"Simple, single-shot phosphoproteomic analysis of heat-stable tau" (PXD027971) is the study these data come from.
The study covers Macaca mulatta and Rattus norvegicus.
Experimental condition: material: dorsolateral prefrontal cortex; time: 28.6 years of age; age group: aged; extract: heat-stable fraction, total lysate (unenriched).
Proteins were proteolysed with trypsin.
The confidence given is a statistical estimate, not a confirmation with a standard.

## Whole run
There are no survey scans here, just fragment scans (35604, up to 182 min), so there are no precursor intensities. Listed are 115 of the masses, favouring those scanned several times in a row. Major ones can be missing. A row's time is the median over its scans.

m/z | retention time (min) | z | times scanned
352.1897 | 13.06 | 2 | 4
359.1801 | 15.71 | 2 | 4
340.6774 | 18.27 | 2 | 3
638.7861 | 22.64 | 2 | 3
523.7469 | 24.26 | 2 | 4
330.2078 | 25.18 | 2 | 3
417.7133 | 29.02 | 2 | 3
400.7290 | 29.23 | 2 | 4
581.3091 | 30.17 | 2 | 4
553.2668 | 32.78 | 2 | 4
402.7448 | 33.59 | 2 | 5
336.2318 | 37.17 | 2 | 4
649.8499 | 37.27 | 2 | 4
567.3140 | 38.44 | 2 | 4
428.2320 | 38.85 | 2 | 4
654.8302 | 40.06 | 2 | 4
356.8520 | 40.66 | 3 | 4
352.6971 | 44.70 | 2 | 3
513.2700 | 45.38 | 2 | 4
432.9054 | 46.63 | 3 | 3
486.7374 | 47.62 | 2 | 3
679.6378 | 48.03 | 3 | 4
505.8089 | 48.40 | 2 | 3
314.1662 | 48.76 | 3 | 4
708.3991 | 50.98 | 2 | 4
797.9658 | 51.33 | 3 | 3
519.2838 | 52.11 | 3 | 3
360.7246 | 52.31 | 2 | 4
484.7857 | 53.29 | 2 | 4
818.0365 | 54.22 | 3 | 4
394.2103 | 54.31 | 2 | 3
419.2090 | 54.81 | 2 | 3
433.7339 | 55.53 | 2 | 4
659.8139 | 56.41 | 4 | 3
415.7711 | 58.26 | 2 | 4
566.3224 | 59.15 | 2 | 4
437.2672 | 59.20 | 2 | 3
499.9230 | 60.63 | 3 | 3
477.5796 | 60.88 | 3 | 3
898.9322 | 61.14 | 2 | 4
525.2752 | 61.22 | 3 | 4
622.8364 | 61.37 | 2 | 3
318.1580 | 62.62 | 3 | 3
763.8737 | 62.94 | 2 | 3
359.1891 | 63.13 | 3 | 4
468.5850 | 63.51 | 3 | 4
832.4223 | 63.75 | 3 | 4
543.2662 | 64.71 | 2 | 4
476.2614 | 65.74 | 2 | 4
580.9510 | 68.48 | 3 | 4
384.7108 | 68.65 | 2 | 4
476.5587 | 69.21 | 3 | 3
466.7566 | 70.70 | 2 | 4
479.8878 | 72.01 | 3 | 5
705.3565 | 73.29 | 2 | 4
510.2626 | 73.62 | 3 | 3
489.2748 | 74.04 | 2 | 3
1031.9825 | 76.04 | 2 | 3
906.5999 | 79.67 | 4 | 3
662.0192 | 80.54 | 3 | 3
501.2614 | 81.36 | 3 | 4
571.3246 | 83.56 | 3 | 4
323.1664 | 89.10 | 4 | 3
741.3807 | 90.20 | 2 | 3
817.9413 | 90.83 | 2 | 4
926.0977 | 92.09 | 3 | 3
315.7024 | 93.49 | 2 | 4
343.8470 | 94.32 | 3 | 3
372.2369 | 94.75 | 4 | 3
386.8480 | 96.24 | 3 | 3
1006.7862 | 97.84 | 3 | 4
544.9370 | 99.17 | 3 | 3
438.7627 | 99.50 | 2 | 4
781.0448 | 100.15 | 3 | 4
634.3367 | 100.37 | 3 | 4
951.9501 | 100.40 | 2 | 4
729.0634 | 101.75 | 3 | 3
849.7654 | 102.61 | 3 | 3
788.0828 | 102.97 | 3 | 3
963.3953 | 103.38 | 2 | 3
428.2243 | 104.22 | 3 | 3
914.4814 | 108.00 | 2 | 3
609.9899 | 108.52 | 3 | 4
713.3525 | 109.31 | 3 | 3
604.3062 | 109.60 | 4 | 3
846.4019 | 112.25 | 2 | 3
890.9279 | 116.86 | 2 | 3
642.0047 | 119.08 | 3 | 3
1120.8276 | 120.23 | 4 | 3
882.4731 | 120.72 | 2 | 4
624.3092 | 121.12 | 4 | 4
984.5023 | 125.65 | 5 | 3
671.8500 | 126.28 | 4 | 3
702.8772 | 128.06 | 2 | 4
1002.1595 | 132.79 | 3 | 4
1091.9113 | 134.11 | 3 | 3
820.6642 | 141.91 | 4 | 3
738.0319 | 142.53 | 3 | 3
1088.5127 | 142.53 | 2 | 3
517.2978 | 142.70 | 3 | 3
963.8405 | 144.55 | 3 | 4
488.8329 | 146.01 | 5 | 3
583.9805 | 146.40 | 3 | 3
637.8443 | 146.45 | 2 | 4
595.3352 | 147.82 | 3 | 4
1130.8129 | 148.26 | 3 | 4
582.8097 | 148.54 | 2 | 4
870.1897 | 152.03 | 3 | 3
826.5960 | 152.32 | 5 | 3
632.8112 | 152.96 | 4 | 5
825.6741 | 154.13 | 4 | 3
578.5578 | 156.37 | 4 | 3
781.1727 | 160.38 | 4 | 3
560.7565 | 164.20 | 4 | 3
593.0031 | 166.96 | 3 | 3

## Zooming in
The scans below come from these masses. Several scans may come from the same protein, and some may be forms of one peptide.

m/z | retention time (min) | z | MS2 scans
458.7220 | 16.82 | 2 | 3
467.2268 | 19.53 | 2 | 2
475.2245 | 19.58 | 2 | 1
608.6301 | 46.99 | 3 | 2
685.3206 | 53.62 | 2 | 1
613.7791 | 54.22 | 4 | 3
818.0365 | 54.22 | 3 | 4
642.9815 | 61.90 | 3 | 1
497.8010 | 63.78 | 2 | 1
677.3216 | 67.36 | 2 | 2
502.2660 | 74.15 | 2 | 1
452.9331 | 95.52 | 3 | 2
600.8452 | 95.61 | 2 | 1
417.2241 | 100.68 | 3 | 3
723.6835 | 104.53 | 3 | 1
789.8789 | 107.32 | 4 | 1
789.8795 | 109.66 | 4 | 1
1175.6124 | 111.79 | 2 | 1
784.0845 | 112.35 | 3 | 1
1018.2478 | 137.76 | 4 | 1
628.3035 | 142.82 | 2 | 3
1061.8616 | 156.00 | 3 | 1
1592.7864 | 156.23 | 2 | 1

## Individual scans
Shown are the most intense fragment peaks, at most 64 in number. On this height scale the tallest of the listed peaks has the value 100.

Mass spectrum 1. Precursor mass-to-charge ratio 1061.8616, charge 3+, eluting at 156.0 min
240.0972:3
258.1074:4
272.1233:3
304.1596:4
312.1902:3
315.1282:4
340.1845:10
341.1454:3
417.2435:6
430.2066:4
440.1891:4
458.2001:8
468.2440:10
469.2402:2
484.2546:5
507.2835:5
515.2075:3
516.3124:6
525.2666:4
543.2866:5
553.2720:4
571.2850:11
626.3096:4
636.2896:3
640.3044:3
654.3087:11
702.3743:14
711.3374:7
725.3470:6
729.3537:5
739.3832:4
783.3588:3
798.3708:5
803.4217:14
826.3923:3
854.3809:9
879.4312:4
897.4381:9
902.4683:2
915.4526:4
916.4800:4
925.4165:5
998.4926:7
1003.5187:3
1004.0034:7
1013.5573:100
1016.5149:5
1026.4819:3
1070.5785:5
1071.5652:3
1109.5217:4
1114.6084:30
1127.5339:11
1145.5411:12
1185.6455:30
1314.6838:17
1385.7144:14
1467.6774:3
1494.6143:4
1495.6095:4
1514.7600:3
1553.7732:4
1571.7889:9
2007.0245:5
Best match: SPSWISASVTEPLEQGEAEATPLTGEVLER
Est. probability: 0.99
Other contenders: none found
Protein: A-kinase anchor protein 12 isoform 1 (AKAP12, H9G276)
Peak assignments:
240.0972 int. EQ-18
258.1074 int. EQ
272.1233 b3
304.1596 y2
312.1902 int. TPL
315.1282 int. EQG
340.1845 int. EPL
417.2435 y3
430.2066 a4
440.1891 b4-18
458.2001 b4
468.2440 int. PLEQ
484.2546 int. PSWI
507.2835 y9(2+)
516.3124 y4
525.2666 int. PLEQG
543.2866 a5
553.2720 b5-18
571.2850 b5
640.3044 b6-18
654.3087 int. PLEQGE
702.3743 y6
711.3374 b7-18
729.3537 b7
798.3708 b8-18
803.4217 y7
897.4381 b9-18
915.4526 b9
998.4926 b10-18
1013.5573 y9
1114.6084 y10
1127.5339 b11-18
1145.5411 b11
1185.6455 y11
1314.6838 y12
1385.7144 y13
1514.7600 y14
1553.7732 y15-18
1571.7889 y15

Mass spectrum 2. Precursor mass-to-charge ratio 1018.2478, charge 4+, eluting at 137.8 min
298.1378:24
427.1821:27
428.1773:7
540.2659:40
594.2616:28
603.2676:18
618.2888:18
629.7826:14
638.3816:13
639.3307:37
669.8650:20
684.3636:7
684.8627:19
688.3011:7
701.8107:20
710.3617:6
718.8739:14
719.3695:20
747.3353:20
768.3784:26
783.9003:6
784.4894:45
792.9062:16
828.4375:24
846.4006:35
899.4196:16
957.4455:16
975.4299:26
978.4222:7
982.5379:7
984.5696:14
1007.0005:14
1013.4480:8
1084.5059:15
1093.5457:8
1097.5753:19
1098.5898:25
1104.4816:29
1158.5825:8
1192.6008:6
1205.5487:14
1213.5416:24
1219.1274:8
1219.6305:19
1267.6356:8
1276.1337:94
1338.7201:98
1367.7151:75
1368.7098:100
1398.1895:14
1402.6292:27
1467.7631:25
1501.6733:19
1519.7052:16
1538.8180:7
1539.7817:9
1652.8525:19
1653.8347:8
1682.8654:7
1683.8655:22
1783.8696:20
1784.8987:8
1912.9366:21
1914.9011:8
Best match: TEQKMEVEETAGSVPAEELVEMNAEPQEAEPAKELVK
Est. probability: 0.90
Other contenders: none found
Protein: A-kinase anchor protein 12 isoform 1 (AKAP12, H9G276)
Peak assignments:
298.1378 int. PAE
427.1821 int. PAEE
540.2659 int. PAEEL
594.2616 b10-18(2+)
603.2676 b10(2+)
618.2888 b5
629.7826 b11-18(2+)
638.3816 int. PAKELV
639.3307 int. PAEELV
669.8650 y12(2+)
701.8107 b13-18(2+)
747.3353 b6
784.4894 y7
846.4006 b7
957.4455 b8-18
975.4299 b8
984.5696 y9
1104.4816 b9
1205.5487 b10
1267.6356 y23-17(2+)
1276.1337 y23(2+)
1338.7201 y12
1402.6292 b13-18
1467.7631 y13
1501.6733 b14-18
1519.7052 b14
1538.8180 y14
1652.8525 y15
1783.8696 y16
1912.9366 y17

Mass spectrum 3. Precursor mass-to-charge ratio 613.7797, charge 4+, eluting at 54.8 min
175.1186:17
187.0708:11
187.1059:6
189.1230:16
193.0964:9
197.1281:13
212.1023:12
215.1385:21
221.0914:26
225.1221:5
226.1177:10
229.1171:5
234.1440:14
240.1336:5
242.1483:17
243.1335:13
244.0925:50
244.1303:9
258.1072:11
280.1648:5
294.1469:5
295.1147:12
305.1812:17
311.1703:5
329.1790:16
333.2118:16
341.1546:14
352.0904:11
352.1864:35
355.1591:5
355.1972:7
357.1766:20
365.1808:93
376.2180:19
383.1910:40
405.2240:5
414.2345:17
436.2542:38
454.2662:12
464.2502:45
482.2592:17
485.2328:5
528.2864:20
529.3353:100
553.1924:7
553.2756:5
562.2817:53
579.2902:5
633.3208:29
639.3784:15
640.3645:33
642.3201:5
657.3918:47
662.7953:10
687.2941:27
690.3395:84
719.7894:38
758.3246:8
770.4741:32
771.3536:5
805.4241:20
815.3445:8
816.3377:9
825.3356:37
Best match: KDEGEGAAGAGDHQDPNLGAGEAASK
Est. probability: 0.90
Other contenders: none found
Protein: A-kinase anchor protein 12 isoform 1 (AKAP12, H9G276)
Peak assignments:
226.1177 b2-18
234.1440 y2
242.1483 int. LGA
244.0925 int. GEG
244.1303 b2
258.1072 int. EGA
305.1812 y3
355.1591 b3-18
376.2180 y4
562.2817 y6
633.3208 y7
687.2941 b7
690.3395 y8
719.7894 b15(2+)
758.3246 b8
815.3445 b9
816.3377 b17-18(2+)
825.3356 b17(2+)

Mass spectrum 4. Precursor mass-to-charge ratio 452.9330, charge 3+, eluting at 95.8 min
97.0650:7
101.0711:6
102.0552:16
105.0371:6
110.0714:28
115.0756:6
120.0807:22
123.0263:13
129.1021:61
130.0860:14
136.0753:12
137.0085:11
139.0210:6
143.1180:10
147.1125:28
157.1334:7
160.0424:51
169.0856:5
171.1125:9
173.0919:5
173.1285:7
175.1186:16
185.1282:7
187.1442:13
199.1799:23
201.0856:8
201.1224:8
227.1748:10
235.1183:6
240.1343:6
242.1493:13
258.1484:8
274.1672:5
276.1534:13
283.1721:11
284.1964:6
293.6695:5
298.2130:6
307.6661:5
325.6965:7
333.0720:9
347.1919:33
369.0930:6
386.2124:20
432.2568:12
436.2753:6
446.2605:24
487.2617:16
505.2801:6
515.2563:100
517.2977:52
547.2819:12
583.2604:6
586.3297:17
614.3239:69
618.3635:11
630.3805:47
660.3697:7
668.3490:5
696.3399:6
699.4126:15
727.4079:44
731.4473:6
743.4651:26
Best match: RTQEVLLAVAEK
Est. probability: 0.99
Other contenders: none found
Protein: A-kinase anchor protein 12 isoform 1 (AKAP12, H9G276)
Peak assignments:
101.0711 imm. Q
102.0552 imm. E
129.1021 y1-18
130.0860 y1-17
143.1180 int. AV-28
147.1125 y1
157.1334 int. LA-28
171.1125 int. AV
173.0919 int. AE-28
185.1282 int. LA
199.1799 int. LL-28
201.0856 int. AE
227.1748 int. LL
242.1493 int. AVA
276.1534 y2
284.1964 int. LAV
298.2130 int. LLA
307.6661 b5(2+)
347.1919 y3
386.2124 b3
446.2605 y4
487.2617 a4
515.2563 b4
517.2977 y5
586.3297 a5
614.3239 b5
630.3805 y6
699.4126 a6
727.4079 b6
743.4651 y7

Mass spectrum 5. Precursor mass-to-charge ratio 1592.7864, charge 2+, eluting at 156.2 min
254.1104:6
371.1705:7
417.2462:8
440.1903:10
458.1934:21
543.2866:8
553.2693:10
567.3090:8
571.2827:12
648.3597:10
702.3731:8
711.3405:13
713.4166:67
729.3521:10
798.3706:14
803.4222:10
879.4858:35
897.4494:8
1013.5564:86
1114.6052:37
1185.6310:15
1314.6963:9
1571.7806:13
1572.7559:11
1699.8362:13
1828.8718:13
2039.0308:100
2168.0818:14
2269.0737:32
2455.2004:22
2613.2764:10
Best match: SPSWISASVTEPLEQGEAEATPLTGEVLER picked at isotope +1
Est. probability: 0.90
Other contenders: none found
Protein: A-kinase anchor protein 12 isoform 1 (AKAP12, H9G276)
Peak assignments:
254.1104 b3-18
371.1705 int. PSW
417.2462 y3
440.1903 b4-18
543.2866 a5
553.2693 b5-18
571.2827 b5
702.3731 y6
711.3405 b7-18
729.3521 b7
798.3706 b8-18
803.4222 y7
897.4494 b9-18
1013.5564 y9
1114.6052 y10
1185.6310 y11
1314.6963 y12
1571.7806 y15
1699.8362 y16
1828.8718 y17
2039.0308 y19
2168.0818 y20
2455.2004 y23
2613.2764 y25

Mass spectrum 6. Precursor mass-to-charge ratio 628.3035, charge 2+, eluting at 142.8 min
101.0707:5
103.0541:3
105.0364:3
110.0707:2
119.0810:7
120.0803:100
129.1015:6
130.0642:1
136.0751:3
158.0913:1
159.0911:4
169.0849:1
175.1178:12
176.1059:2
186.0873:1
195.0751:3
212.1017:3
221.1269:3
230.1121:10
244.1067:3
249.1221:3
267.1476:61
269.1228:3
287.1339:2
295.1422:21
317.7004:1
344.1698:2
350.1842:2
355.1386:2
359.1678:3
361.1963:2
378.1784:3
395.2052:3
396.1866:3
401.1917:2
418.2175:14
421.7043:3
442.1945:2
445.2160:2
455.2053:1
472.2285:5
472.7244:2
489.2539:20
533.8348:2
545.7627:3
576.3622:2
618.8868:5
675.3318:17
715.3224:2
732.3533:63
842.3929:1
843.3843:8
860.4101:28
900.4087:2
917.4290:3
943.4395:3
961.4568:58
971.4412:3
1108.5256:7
Best match: FFTQGWAGWR
Est. probability: 0.99
Other contenders: none found
Protein: A-kinase anchor protein 12 isoform 1 (AKAP12, H9G276)
Peak assignments:
101.0707 imm. Q
120.0803 imm. F
158.0913 y1-17
159.0911 imm. W
175.1178 y1
186.0873 int. QG
212.1017 int. TQ-18
221.1269 int. FT-28
230.1121 int. TQ
244.1067 int. GW
249.1221 int. FT
267.1476 a2
269.1228 int. TQG-18
287.1339 int. TQG
295.1422 b2
344.1698 y2-17
361.1963 y2
378.1784 b3-18
396.1866 b3
401.1917 y3-17
418.2175 y3
472.2285 y4-17
472.7244 y8-17(2+)
489.2539 y4
545.7627 y9-18(2+)
675.3318 y5
715.3224 y6-17
732.3533 y6
843.3843 y7-17
860.4101 y7
943.4395 y8-18
961.4568 y8
1108.5256 y9

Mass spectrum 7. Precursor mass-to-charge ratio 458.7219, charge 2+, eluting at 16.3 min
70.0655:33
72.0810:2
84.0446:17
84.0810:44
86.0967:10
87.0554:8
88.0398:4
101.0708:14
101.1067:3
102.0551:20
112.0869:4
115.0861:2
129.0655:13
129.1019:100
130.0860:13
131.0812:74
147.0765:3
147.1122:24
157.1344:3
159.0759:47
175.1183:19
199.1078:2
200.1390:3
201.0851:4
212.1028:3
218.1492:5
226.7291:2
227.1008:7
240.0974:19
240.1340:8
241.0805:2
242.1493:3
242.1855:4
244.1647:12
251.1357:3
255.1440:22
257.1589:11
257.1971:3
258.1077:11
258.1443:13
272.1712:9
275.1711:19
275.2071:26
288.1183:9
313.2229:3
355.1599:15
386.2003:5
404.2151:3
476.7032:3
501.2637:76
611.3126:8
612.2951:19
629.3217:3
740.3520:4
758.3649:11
Best match: SAEQPEQK
Est. probability: 0.99
Other contenders: none found
Protein: A-kinase anchor protein 12 isoform 1 (AKAP12, H9G276)
Peak assignments:
70.0655 imm. P
84.0446 imm. E-18
84.0810 imm. K-17
101.0708 imm. Q
101.1067 imm. K
102.0551 imm. E
129.1019 y1-18
130.0860 y1-17
131.0812 a2
147.1122 y1
159.0759 b2
199.1078 int. PE-28
201.0851 int. AE
227.1008 int. PE
240.0974 int. EQ-18
251.1357 y4(2+)
257.1589 y2-18
258.1077 int. EQ
258.1443 y2-17
275.1711 y2
288.1183 b3
355.1599 int. EQP
386.2003 y3-18
404.2151 y3
501.2637 y4
611.3126 y5-18
612.2951 y5-17
629.3217 y5
740.3520 y6-18
758.3649 y6

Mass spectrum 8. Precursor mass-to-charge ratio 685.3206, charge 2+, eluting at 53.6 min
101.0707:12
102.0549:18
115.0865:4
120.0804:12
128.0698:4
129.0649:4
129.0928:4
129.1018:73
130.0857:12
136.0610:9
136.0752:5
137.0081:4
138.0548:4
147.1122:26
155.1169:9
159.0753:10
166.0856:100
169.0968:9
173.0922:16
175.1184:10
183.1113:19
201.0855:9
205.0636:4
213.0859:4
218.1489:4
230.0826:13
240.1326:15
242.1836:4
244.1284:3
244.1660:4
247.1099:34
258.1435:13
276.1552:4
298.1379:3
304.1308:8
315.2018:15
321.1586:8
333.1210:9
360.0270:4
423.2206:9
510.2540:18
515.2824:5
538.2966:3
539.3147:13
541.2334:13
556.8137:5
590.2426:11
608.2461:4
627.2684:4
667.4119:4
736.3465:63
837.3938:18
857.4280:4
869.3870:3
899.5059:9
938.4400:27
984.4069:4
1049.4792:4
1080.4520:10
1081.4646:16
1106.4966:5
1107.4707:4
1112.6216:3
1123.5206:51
Best match: VM(ox)GQTTPESFEK
Est. probability: 0.99
Other contenders: none found
Protein: A-kinase anchor protein 12 isoform 1 (AKAP12, H9G276)
Peak assignments:
101.0707 imm. Q
102.0549 imm. E
120.0804 imm. F
129.1018 y1-18
130.0857 y1-17
147.1122 y1
183.1113 b2-64
240.1326 b3-64
247.1099 b2
258.1435 y2-18
276.1552 y2
304.1308 b3
333.1210 int. M(ox)GQ
423.2206 y3
510.2540 y4
590.2426 int. PESFE
627.2684 y11-17(2+)
736.3465 y6
837.3938 y7
938.4400 y8
1049.4792 y9-17
1106.4966 y10-17
1123.5206 y10

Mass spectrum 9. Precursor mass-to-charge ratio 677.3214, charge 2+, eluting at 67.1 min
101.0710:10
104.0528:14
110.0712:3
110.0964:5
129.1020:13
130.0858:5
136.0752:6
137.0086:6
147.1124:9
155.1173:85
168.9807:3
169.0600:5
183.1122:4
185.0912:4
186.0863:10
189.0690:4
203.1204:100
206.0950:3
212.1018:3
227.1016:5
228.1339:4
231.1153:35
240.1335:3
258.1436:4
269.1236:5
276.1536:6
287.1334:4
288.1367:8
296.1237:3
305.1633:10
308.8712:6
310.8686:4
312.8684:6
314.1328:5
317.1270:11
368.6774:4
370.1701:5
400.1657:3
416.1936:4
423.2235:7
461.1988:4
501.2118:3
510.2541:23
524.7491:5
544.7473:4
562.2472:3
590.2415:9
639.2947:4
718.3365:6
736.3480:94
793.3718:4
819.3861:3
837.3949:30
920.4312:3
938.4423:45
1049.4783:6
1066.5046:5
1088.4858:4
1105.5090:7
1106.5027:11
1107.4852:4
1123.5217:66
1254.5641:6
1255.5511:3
Against scan 8, this peptide measures about 16.00 Da lighter. The peaks in common include that scan's y1, y2, y3, y4, y6, y7, y8 and y10. Moved by the same mass: that scan's b2 to 231.1153, b3 to 288.1367.
Best match: VMGQTTPESFEK
Est. probability: 0.99
Other contenders: none found
Protein: A-kinase anchor protein 12 isoform 1 (AKAP12, H9G276)
Peak assignments:
101.0710 imm. Q
104.0528 imm. M
129.1020 y1-18
130.0858 y1-17
147.1124 y1
186.0863 int. GQ
189.0690 int. MG
203.1204 a2
227.1016 int. PE
231.1153 b2
258.1436 y2-18
269.1236 int. GQT-18
276.1536 y2
287.1334 int. GQT
288.1367 b3
296.1237 int. PES-18
314.1328 int. PES
317.1270 int. MGQ
368.6774 y6(2+)
416.1936 b4
423.2235 y3
461.1988 int. PESF
510.2541 y4
524.7491 y9-18(2+)
590.2415 int. PESFE
639.2947 y5
718.3365 y6-18
736.3480 y6
819.3861 y7-18
837.3949 y7
920.4312 y8-18
938.4423 y8
1049.4783 y9-17
1066.5046 y9
1105.5090 y10-18
1106.5027 y10-17
1123.5217 y10
1254.5641 y11

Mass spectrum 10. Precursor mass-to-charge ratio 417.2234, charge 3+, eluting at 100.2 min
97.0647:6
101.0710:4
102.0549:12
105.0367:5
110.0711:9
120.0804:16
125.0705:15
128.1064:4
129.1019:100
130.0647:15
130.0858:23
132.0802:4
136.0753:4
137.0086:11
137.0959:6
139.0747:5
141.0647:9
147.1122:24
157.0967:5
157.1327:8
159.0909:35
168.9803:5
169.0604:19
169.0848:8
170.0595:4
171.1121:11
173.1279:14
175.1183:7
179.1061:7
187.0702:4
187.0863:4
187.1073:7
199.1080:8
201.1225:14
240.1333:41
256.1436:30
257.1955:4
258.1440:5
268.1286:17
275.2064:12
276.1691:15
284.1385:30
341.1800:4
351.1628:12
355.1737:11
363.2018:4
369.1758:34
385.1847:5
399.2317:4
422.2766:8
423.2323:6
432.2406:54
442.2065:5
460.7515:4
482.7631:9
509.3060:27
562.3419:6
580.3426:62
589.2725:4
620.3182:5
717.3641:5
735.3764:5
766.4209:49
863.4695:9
Best match: EGVTPWASFKK
Est. probability: 0.99
Other contenders: none found
Protein: A-kinase anchor protein 12 isoform 1 (AKAP12, H9G276)
Peak assignments:
102.0549 a1
120.0804 imm. F
129.1019 y1-18
130.0858 y1-17
147.1122 y1
157.0967 int. GV
159.0909 imm. W
169.0604 b2-18
171.1121 int. TP-28
173.1279 int. VT-28
187.0702 b2
199.1080 int. TP
201.1225 int. VT
256.1436 int. PW-28
257.1955 y2-18
258.1440 a3
268.1286 b3-18
275.2064 y2
276.1691 int. FK
284.1385 int. PW
355.1737 int. PWA
363.2018 int. SFK
369.1758 b4-18
385.1847 int. TPW
422.2766 y3
423.2323 y7-18(2+)
432.2406 y7(2+)
442.2065 int. PWAS
482.7631 y8(2+)
509.3060 y4
580.3426 y5
589.2725 int. PWASF
717.3641 int. PWASFK
766.4209 y6
863.4695 y7

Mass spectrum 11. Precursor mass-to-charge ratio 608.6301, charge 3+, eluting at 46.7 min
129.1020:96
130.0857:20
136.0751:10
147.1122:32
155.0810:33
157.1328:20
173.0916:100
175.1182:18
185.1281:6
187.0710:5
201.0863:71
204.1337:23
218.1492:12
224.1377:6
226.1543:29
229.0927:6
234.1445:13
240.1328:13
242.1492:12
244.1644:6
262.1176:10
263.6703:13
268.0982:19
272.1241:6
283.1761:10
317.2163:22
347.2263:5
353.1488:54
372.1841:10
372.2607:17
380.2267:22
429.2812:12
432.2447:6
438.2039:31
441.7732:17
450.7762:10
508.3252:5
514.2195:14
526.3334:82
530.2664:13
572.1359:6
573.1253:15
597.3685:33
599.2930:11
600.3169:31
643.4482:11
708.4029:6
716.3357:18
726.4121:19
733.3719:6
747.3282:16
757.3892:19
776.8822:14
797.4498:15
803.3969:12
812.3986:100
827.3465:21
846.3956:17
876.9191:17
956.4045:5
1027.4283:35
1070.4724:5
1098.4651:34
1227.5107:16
Best match: AEAERPEEDAEAPGPKK
Est. probability: 0.99
Other contenders: none found
Protein: A-kinase anchor protein 12 isoform 1 (AKAP12, H9G276)
Peak assignments:
129.1020 y1-18
130.0857 y1-17
147.1122 y1
155.0810 int. PG
173.0916 a2
187.0710 int. DA
201.0863 b2
226.1543 int. PK
263.6703 y5(2+)
272.1241 b3
283.1761 int. GPK
372.2607 y3
380.2267 int. PGPK
429.2812 y4
514.2195 b9(2+)
526.3334 y5
597.3685 y6
708.4029 y7-18
726.4121 y7
776.8822 y14(2+)
797.4498 y8
803.3969 y15-18(2+)
812.3986 y15(2+)
876.9191 y16(2+)
1027.4283 b9
1070.4724 a10
1098.4651 b10
1227.5107 b11

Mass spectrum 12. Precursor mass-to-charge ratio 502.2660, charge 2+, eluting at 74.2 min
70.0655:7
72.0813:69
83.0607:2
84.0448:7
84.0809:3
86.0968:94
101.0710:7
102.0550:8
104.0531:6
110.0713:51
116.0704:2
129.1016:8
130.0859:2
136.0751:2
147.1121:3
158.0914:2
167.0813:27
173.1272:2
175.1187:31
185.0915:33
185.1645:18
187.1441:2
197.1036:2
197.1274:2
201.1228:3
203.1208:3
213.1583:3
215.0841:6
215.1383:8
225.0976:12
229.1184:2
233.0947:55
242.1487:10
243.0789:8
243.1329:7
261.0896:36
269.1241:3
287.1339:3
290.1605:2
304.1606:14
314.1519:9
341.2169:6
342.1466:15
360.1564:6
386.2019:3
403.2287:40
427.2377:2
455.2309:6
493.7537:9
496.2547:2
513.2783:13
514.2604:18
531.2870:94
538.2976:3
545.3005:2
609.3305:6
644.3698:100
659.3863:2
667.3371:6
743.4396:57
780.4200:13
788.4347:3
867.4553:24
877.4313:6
Best match: EMVIQVER
Est. probability: 0.99
Other contenders: none found
Protein: A-kinase anchor protein 12 isoform 1 (AKAP12, H9G276)
Peak assignments:
72.0813 imm. V
84.0448 imm. E-18
86.0968 imm. L/I
101.0710 imm. Q
102.0550 a1
104.0531 imm. M
158.0914 y1-17
175.1187 y1
185.1645 int. VI-28
201.1228 int. VE-28
213.1583 int. VI
229.1184 int. VE
233.0947 a2
242.1487 int. IQ
243.0789 b2-18
261.0896 b2
287.1339 y2-17
304.1606 y2
341.2169 int. VIQ
342.1466 b3-18
360.1564 b3
386.2019 y3-17
403.2287 y3
455.2309 b4-18
493.7537 p-17(2+)
513.2783 y4-18
514.2604 y4-17
531.2870 y4
644.3698 y5
743.4396 y6
Likely interfering peptide: HSLEYSLR (2+), giving b2 225.0976, y4 538.2976, y5 667.3371, y6 780.4200, y7 867.4553

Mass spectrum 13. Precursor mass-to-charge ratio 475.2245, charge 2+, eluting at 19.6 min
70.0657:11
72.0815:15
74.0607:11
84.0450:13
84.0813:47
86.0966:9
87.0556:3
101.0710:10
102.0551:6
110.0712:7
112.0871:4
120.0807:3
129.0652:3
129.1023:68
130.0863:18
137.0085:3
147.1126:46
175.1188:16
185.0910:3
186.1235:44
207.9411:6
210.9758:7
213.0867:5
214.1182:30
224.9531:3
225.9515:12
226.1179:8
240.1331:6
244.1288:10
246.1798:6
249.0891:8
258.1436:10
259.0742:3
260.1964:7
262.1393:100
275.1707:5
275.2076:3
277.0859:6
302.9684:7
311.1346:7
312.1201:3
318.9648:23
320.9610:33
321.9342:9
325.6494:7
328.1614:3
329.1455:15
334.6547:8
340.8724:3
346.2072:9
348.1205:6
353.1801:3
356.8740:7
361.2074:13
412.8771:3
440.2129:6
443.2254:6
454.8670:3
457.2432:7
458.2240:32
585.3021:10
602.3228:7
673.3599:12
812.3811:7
Best match: M(ox)EAQQAQK
Est. probability: 0.99
Other contenders: none found
Protein: A-kinase anchor protein 12 isoform 1 (AKAP12, H9G276)
Peak assignments:
84.0450 imm. E-18
84.0813 imm. K-17
101.0710 imm. Q
102.0551 imm. E
129.1023 y1-18
130.0863 y1-17
147.1126 y1
213.0867 b2-64
249.0891 a2
258.1436 y2-17
259.0742 b2-18
275.1707 y2
277.0859 b2
346.2072 y3
348.1205 b3
443.2254 p-64(2+)
457.2432 y4-17
585.3021 y5-17
602.3228 y5
673.3599 y6

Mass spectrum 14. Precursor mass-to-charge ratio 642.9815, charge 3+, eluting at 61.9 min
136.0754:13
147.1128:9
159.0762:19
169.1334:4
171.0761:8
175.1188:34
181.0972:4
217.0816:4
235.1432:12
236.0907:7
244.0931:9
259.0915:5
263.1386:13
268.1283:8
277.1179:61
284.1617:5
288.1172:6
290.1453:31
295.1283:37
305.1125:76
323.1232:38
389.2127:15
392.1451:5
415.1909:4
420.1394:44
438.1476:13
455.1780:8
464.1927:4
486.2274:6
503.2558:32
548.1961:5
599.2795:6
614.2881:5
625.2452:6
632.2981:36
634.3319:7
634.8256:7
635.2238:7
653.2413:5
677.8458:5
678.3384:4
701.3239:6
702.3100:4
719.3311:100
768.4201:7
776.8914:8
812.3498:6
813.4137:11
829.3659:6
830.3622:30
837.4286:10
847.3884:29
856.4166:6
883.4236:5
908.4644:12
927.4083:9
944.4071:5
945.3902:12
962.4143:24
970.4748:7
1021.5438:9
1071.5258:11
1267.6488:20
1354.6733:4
Best match: SAESPTSPVTSDTGSTFKK
Est. probability: 0.90
Other contenders: none found
Protein: A-kinase anchor protein 12 isoform 1 (AKAP12, H9G276)
Peak assignments:
147.1128 y1
159.0762 b2
288.1172 b3
634.3319 y12(2+)
677.8458 y13(2+)
768.4201 y7
776.8914 y15(2+)
856.4166 b9
970.4748 y9
1071.5258 y10
1267.6488 y12
1354.6733 y13

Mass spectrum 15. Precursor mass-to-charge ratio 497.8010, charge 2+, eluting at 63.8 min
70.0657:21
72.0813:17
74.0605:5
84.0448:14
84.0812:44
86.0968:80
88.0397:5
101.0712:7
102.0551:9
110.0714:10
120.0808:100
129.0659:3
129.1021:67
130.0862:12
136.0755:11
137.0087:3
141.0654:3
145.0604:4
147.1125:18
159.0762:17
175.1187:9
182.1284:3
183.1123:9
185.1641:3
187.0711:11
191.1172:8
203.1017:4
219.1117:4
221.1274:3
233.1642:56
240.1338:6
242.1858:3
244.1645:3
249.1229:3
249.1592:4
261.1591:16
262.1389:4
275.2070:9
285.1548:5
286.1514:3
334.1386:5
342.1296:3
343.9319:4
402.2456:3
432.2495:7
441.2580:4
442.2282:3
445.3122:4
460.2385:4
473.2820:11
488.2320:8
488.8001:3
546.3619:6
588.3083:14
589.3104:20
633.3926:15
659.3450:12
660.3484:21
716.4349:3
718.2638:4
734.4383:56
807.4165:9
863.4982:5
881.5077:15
Best match: LFTSTGLKK
Est. probability: 0.99
Other contenders: none found
Protein: A-kinase anchor protein 12 isoform 1 (AKAP12, H9G276)
Peak assignments:
74.0605 imm. T
84.0812 imm. K-17
86.0968 imm. L/I
120.0808 imm. F
129.1021 y1-18
130.0862 y1-17
141.0654 int. TG-18
147.1125 y1
159.0762 int. TG
221.1274 int. FT-28
233.1642 a2
242.1858 int. LK
249.1229 int. FT
261.1591 b2
275.2070 y2
432.2495 y8-18(2+)
441.2580 y8(2+)
445.3122 y4
546.3619 y5
633.3926 y6
716.4349 y7-18
734.4383 y7
863.4982 y8-18
881.5077 y8
Likely interfering peptide: DAFADAVQR (2+), giving y1 175.1187, b2 187.0711, b3 334.1386, y3 402.2456, y4 473.2820, y5 588.3083, y6 659.3450

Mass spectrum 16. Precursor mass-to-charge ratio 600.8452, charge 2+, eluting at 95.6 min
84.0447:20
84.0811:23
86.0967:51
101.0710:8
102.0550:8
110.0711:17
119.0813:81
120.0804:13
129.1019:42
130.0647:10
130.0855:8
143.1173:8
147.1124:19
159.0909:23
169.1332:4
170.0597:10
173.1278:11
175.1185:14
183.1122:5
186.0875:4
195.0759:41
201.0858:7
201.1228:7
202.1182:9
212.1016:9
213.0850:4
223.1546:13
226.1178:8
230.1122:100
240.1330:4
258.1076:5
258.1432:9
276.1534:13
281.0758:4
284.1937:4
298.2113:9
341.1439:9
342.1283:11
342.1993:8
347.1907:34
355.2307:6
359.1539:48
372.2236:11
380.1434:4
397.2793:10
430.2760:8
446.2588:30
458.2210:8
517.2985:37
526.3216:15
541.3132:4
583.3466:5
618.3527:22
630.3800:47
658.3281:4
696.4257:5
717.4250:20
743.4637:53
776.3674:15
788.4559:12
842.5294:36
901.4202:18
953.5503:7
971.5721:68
Against scan 4, this peptide measures about 156.10 Da lighter. Recurring here: that scan's y1, y2, y3, y4, y5, y6 and y7. Shifted by that mass: that scan's b3 to 230.1122 (b2 here), b4 to 359.1539 (b3 here), b5 to 458.2210 (b4 here).
Best match: TQEVLLAVAEK
Est. probability: 0.99
Other contenders: none found
Protein: A-kinase anchor protein 12 isoform 1 (AKAP12, H9G276)
Peak assignments:
84.0447 imm. E-18
84.0811 imm. K-17
86.0967 imm. L/I
101.0710 imm. Q
102.0550 imm. E
129.1019 y1-18
130.0855 y1-17
147.1124 y1
201.0858 int. AE
202.1182 a2
212.1016 b2-18
213.0850 b2-17
230.1122 b2
258.1076 int. QE
258.1432 y2-18
276.1534 y2
284.1937 int. LAV
298.2113 int. LLA
341.1439 b3-18
342.1283 b3-17
342.1993 int. EVL
347.1907 y3
355.2307 int. LAVA
359.1539 b3
397.2793 int. VLLA
446.2588 y4
458.2210 b4
517.2985 y5
541.3132 y10-18(2+)
630.3800 y6
743.4637 y7
842.5294 y8
971.5721 y9

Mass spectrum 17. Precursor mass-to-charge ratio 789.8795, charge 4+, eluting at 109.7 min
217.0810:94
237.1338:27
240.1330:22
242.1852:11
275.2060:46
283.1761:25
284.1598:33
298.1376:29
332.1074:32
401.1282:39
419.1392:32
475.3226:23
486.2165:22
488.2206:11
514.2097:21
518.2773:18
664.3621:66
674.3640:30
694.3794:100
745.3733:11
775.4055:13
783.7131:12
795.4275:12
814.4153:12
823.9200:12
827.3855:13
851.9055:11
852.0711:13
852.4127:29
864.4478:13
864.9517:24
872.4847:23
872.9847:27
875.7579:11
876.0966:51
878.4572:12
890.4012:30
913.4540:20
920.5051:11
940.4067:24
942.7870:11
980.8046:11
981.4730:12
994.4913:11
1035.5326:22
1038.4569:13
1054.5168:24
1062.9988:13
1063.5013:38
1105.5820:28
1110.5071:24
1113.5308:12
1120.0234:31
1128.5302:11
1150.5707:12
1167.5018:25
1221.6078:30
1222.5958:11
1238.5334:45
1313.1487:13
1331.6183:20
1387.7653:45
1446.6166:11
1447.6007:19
Best match: SEDSIAGSGVEHSTPDAEPGKEESWVSIKK
Est. probability: 0.90
Other contenders: none found
Protein: A-kinase anchor protein 12 isoform 1 (AKAP12, H9G276)
Peak assignments:
217.0810 b2
242.1852 int. IK
275.2060 y2
283.1761 y7(3+)
298.1376 int. AEP
332.1074 b3
401.1282 b4-18
419.1392 b4
475.3226 y4
514.2097 b5-18
694.3794 y12(2+)
852.0711 y24(3+)
852.4127 y24(3+) M+1
875.7579 y25(3+)
913.4540 y26(3+)
980.8046 y28(3+)
994.4913 y18(2+)
1054.5168 y19-17(2+)
1105.5820 y9
1238.5334 b13-18
1313.1487 y25(2+)
1387.7653 y12

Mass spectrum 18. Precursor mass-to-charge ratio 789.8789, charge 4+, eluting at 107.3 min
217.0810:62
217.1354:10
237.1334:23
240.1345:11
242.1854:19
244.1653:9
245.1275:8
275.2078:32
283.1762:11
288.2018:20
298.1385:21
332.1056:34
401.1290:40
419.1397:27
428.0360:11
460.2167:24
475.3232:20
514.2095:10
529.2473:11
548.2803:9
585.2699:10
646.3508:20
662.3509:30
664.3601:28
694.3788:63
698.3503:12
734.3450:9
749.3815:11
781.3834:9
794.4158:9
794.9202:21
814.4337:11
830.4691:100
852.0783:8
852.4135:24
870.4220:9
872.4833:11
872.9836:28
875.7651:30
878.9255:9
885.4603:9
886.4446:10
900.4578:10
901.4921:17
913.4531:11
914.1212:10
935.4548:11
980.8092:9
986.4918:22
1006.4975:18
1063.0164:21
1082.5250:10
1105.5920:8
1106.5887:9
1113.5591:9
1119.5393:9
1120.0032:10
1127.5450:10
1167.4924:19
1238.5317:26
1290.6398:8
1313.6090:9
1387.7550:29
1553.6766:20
The same precursor as scan 17, but 2 min earlier. Shared peaks include scan 17's y7(3+), y9, y12, y12(2+), y24(3+), y25(3+), y26(3+) and y28(3+).
Best match: SEDSIAGSGVEHSTPDAEPGKEESWVSIKK
Est. probability: 0.90
Other contenders: none found
Protein: A-kinase anchor protein 12 isoform 1 (AKAP12, H9G276)
Peak assignments:
217.0810 b2
242.1854 int. IK
275.2078 y2
283.1762 y7(3+)
298.1385 int. AEP
332.1056 b3
401.1290 b4-18
419.1397 b4
460.2167 int. SWVS
475.3232 y4
514.2095 b5-18
694.3788 y12(2+)
794.4158 y14(2+)
830.4691 y7-17
852.0783 y24(3+)
852.4135 y24(3+) M+1
875.7651 y25(3+)
900.4578 y16(2+)
913.4531 y26(3+)
980.8092 y28(3+)
1063.0164 y19(2+)
1105.5920 y9
1106.5887 y9 M+1
1127.5450 y20(2+)
1238.5317 b13-18
1387.7550 y12

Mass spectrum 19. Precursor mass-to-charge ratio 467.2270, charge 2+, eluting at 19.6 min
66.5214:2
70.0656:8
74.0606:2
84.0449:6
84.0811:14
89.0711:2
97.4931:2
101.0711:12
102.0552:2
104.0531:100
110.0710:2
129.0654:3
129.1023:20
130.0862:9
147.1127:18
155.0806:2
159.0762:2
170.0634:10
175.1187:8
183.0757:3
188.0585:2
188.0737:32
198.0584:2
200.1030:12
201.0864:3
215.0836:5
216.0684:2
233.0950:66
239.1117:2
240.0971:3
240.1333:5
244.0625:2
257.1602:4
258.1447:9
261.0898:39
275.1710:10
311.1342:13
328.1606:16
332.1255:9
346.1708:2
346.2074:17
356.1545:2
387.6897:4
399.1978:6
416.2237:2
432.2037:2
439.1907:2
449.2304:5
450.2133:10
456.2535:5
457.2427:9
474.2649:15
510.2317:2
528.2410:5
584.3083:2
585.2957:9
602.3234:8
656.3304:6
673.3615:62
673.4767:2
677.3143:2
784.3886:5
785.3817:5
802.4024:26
Relative to scan 13, the neutral mass is about 16.00 Da lighter. The peaks in common include that scan's y1, y2, y3, y5 and y6. Shifted by that mass: scan 13's b2 to 261.0898, b3 to 332.1255.
Best match: MEAQQAQK
Est. probability: 0.99
Other contenders: none found
Protein: A-kinase anchor protein 12 isoform 1 (AKAP12, H9G276)
Peak assignments:
84.0449 imm. E-18
84.0811 imm. K-17
101.0711 imm. Q
102.0552 imm. E
104.0531 imm. M
129.1023 y1-18
130.0862 y1-17
147.1127 y1
183.0757 int. EA-18
200.1030 int. AQ
201.0864 int. EA
233.0950 a2
257.1602 y2-18
258.1447 y2-17
261.0898 b2
275.1710 y2
328.1606 int. AQQ
332.1255 b3
346.2074 y3
399.1978 int. AQQA
456.2535 y4-18
457.2427 y4-17
474.2649 y4
585.2957 y5-17
602.3234 y5
656.3304 y6-17
673.3615 y6
784.3886 y7-18
785.3817 y7-17
802.4024 y7

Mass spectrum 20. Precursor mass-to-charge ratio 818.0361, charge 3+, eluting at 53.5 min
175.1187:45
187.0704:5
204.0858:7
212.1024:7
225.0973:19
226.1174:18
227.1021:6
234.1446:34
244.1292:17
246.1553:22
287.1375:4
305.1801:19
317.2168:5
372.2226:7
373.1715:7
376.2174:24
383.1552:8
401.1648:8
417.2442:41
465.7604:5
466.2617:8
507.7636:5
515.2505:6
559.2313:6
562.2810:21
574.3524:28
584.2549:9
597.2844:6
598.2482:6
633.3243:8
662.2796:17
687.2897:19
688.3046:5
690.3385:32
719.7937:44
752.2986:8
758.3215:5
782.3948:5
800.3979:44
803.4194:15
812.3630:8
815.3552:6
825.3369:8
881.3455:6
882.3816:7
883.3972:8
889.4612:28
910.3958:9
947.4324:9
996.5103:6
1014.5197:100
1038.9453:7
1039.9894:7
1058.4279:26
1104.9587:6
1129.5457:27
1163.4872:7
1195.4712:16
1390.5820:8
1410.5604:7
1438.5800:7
The same neutral mass as scan 3, at another charge. The peaks in common include that scan's b15(2+), b17(2+), y2, y3, y4, y6, y7 and y8.
Best match: KDEGEGAAGAGDHQDPNLGAGEAASK
Est. probability: 0.99
Other contenders: none found
Protein: A-kinase anchor protein 12 isoform 1 (AKAP12, H9G276)
Peak assignments:
187.0704 int. EG
212.1024 int. PN
226.1174 b2-18
227.1021 b2-17
234.1446 y2
244.1292 b2
305.1801 y3
373.1715 b3
376.2174 y4
507.7636 y11(2+)
559.2313 b5
562.2810 y6
598.2482 b13(2+)
633.3243 y7
662.2796 b14(2+)
687.2897 b7
690.3385 y8
719.7937 b15(2+)
758.3215 b8
803.4194 y9
812.3630 p-17(3+)
815.3552 b9
825.3369 b17(2+)
883.3972 y19(2+)
910.3958 b19(2+)
947.4324 y21(2+)
996.5103 y11-18
1014.5197 y11
1038.9453 b22(2+)
1058.4279 b12
1129.5457 y12
1438.5800 b15

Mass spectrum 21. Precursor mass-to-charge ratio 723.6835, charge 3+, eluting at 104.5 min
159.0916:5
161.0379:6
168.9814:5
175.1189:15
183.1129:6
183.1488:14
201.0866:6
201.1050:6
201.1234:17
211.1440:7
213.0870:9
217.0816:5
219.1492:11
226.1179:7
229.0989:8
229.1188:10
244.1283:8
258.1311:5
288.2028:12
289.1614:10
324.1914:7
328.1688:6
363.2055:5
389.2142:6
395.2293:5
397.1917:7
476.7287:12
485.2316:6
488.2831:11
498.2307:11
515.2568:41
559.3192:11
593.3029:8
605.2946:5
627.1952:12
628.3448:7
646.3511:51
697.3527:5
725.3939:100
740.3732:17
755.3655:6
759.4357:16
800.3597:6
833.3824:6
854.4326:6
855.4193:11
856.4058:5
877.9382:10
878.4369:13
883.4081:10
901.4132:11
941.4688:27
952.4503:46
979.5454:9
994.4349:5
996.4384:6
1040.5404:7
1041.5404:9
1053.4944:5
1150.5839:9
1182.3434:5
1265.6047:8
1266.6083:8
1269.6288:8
Best match: EVIAEEETPMVSEPLPENR
Est. probability: 0.99
Other contenders: none found
Protein: A-kinase anchor protein 12 isoform 1 (AKAP12, H9G276)
Peak assignments:
175.1189 y1
201.1234 a2
229.1188 b2
258.1311 y4(2+)
289.1614 y2
324.1914 b3-18
328.1688 int. PMV
363.2055 y6(2+)
395.2293 b4-18
498.2307 y4-17
515.2568 y4
628.3448 y5
725.3939 y6
800.3597 b7
854.4326 y7
883.4081 b8-18
901.4132 b8
941.4688 y8
1040.5404 y9

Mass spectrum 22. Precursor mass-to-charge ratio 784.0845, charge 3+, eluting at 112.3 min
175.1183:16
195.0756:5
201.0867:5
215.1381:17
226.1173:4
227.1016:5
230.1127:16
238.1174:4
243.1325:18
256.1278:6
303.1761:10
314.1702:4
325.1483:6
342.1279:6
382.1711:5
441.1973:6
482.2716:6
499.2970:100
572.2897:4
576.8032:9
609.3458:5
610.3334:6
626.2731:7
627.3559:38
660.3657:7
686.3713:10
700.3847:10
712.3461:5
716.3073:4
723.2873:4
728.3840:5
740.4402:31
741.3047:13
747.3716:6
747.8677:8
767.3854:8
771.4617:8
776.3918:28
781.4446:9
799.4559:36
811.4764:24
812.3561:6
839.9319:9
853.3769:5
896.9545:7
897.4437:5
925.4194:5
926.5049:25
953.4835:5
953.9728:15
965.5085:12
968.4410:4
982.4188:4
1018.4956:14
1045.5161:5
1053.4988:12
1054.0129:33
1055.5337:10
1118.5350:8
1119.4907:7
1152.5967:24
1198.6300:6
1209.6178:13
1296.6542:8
Best match: VKEESLLPGTSGPEDALQPVQR
Est. probability: 0.90
Other contenders: none found
Protein: A-kinase anchor protein 12 isoform 1 (AKAP12, H9G276)
Peak assignments:
175.1183 y1
226.1173 int. QP
227.1016 int. PE
238.1174 int. PGT-18
256.1278 int. PGT
303.1761 y2
342.1279 int. PED
482.2716 y4-17
499.2970 y4
576.8032 y10(2+)
610.3334 y5-17
627.3559 y5
686.3713 b6
740.4402 y6
767.3854 y15-18(2+)
771.4617 a7
776.3918 y15(2+)
781.4446 b7-18
799.4559 b7
811.4764 y7
926.5049 y8
1152.5967 y10
1198.6300 b12
1209.6178 y11
1296.6542 y12

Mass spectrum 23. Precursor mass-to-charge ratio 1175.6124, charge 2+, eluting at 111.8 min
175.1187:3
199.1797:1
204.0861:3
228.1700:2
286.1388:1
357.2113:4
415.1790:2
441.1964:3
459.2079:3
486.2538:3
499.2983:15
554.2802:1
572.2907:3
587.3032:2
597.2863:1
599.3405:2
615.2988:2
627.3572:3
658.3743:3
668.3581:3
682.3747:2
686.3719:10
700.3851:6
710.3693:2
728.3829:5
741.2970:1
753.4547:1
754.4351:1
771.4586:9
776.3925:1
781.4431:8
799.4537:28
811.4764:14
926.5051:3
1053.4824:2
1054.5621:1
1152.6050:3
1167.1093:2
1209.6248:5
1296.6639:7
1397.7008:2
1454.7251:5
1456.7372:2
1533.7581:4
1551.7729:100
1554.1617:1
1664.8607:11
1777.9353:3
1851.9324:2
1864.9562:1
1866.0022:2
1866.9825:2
Same neutral mass as scan 22, in a different charge state. The peaks in common include scan 22's y4, y5, y7, y8, y10, y11, y12 and y15(2+).
Best match: VKEESLLPGTSGPEDALQPVQR
Est. probability: 0.99
Other contenders: none found
Protein: A-kinase anchor protein 12 isoform 1 (AKAP12, H9G276)
Peak assignments:
175.1187 y1
228.1700 b2
357.2113 b3
459.2079 int. EESL
486.2538 b4
499.2983 y4
627.3572 y5
658.3743 a6
668.3581 b6-18
686.3719 b6
771.4586 a7
776.3925 y15(2+)
781.4431 b7-18
799.4537 b7
811.4764 y7
926.5051 y8
1152.6050 y10
1167.1093 p-17(2+)
1209.6248 y11
1296.6639 y12
1397.7008 y13
1454.7251 y14
1533.7581 y15-18
1551.7729 y15
1664.8607 y16
1777.9353 y17
1851.9324 b18
1864.9562 y18

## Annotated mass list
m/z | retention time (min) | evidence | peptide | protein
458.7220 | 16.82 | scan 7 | SAEQPEQK | AKAP12
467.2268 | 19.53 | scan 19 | MEAQQAQK | AKAP12
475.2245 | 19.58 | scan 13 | M(ox)EAQQAQK | AKAP12
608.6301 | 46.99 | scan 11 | AEAERPEEDAEAPGPKK | AKAP12
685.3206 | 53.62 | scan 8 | VM(ox)GQTTPESFEK | AKAP12
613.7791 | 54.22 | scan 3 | KDEGEGAAGAGDHQDPNLGAGEAASK | AKAP12
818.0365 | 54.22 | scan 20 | KDEGEGAAGAGDHQDPNLGAGEAASK | AKAP12
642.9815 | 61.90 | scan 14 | SAESPTSPVTSDTGSTFKK | AKAP12
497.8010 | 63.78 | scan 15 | LFTSTGLKK | AKAP12
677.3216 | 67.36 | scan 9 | VMGQTTPESFEK | AKAP12
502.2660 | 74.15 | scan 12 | EMVIQVER | AKAP12
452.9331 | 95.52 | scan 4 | RTQEVLLAVAEK | AKAP12
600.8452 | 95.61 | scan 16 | TQEVLLAVAEK | AKAP12
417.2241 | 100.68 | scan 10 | EGVTPWASFKK | AKAP12
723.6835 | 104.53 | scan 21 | EVIAEEETPMVSEPLPENR | AKAP12
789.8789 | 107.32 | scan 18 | SEDSIAGSGVEHSTPDAEPGKEESWVSIKK | AKAP12
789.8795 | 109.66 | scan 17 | SEDSIAGSGVEHSTPDAEPGKEESWVSIKK | AKAP12
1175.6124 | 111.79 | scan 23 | VKEESLLPGTSGPEDALQPVQR | AKAP12
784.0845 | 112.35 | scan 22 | VKEESLLPGTSGPEDALQPVQR | AKAP12
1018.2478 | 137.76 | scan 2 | TEQKMEVEETAGSVPAEELVEMNAEPQEAEPAKELVK | AKAP12
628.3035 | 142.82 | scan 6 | FFTQGWAGWR | AKAP12
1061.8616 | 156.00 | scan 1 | SPSWISASVTEPLEQGEAEATPLTGEVLER | AKAP12
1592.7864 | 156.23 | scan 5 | SPSWISASVTEPLEQGEAEATPLTGEVLER picked at isotope +1 | AKAP12

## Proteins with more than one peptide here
- Scans 1, 2, 3, 4, 5, 6, 7, 8, 9, 10, 11, 12, 13, 14, 15, 16, 17, 18, 19, 20, 21, 22 and 23: 17 peptides of A-kinase anchor protein 12 isoform 1 (AKAP12, H9G276). These scans cover residues 203-228, 281-309, 429-465, 519-527, 605-615, 780-809, 860-875, 910-958, 1038-1088, 1111-1122 and 1336-1343 of its 1783 residues.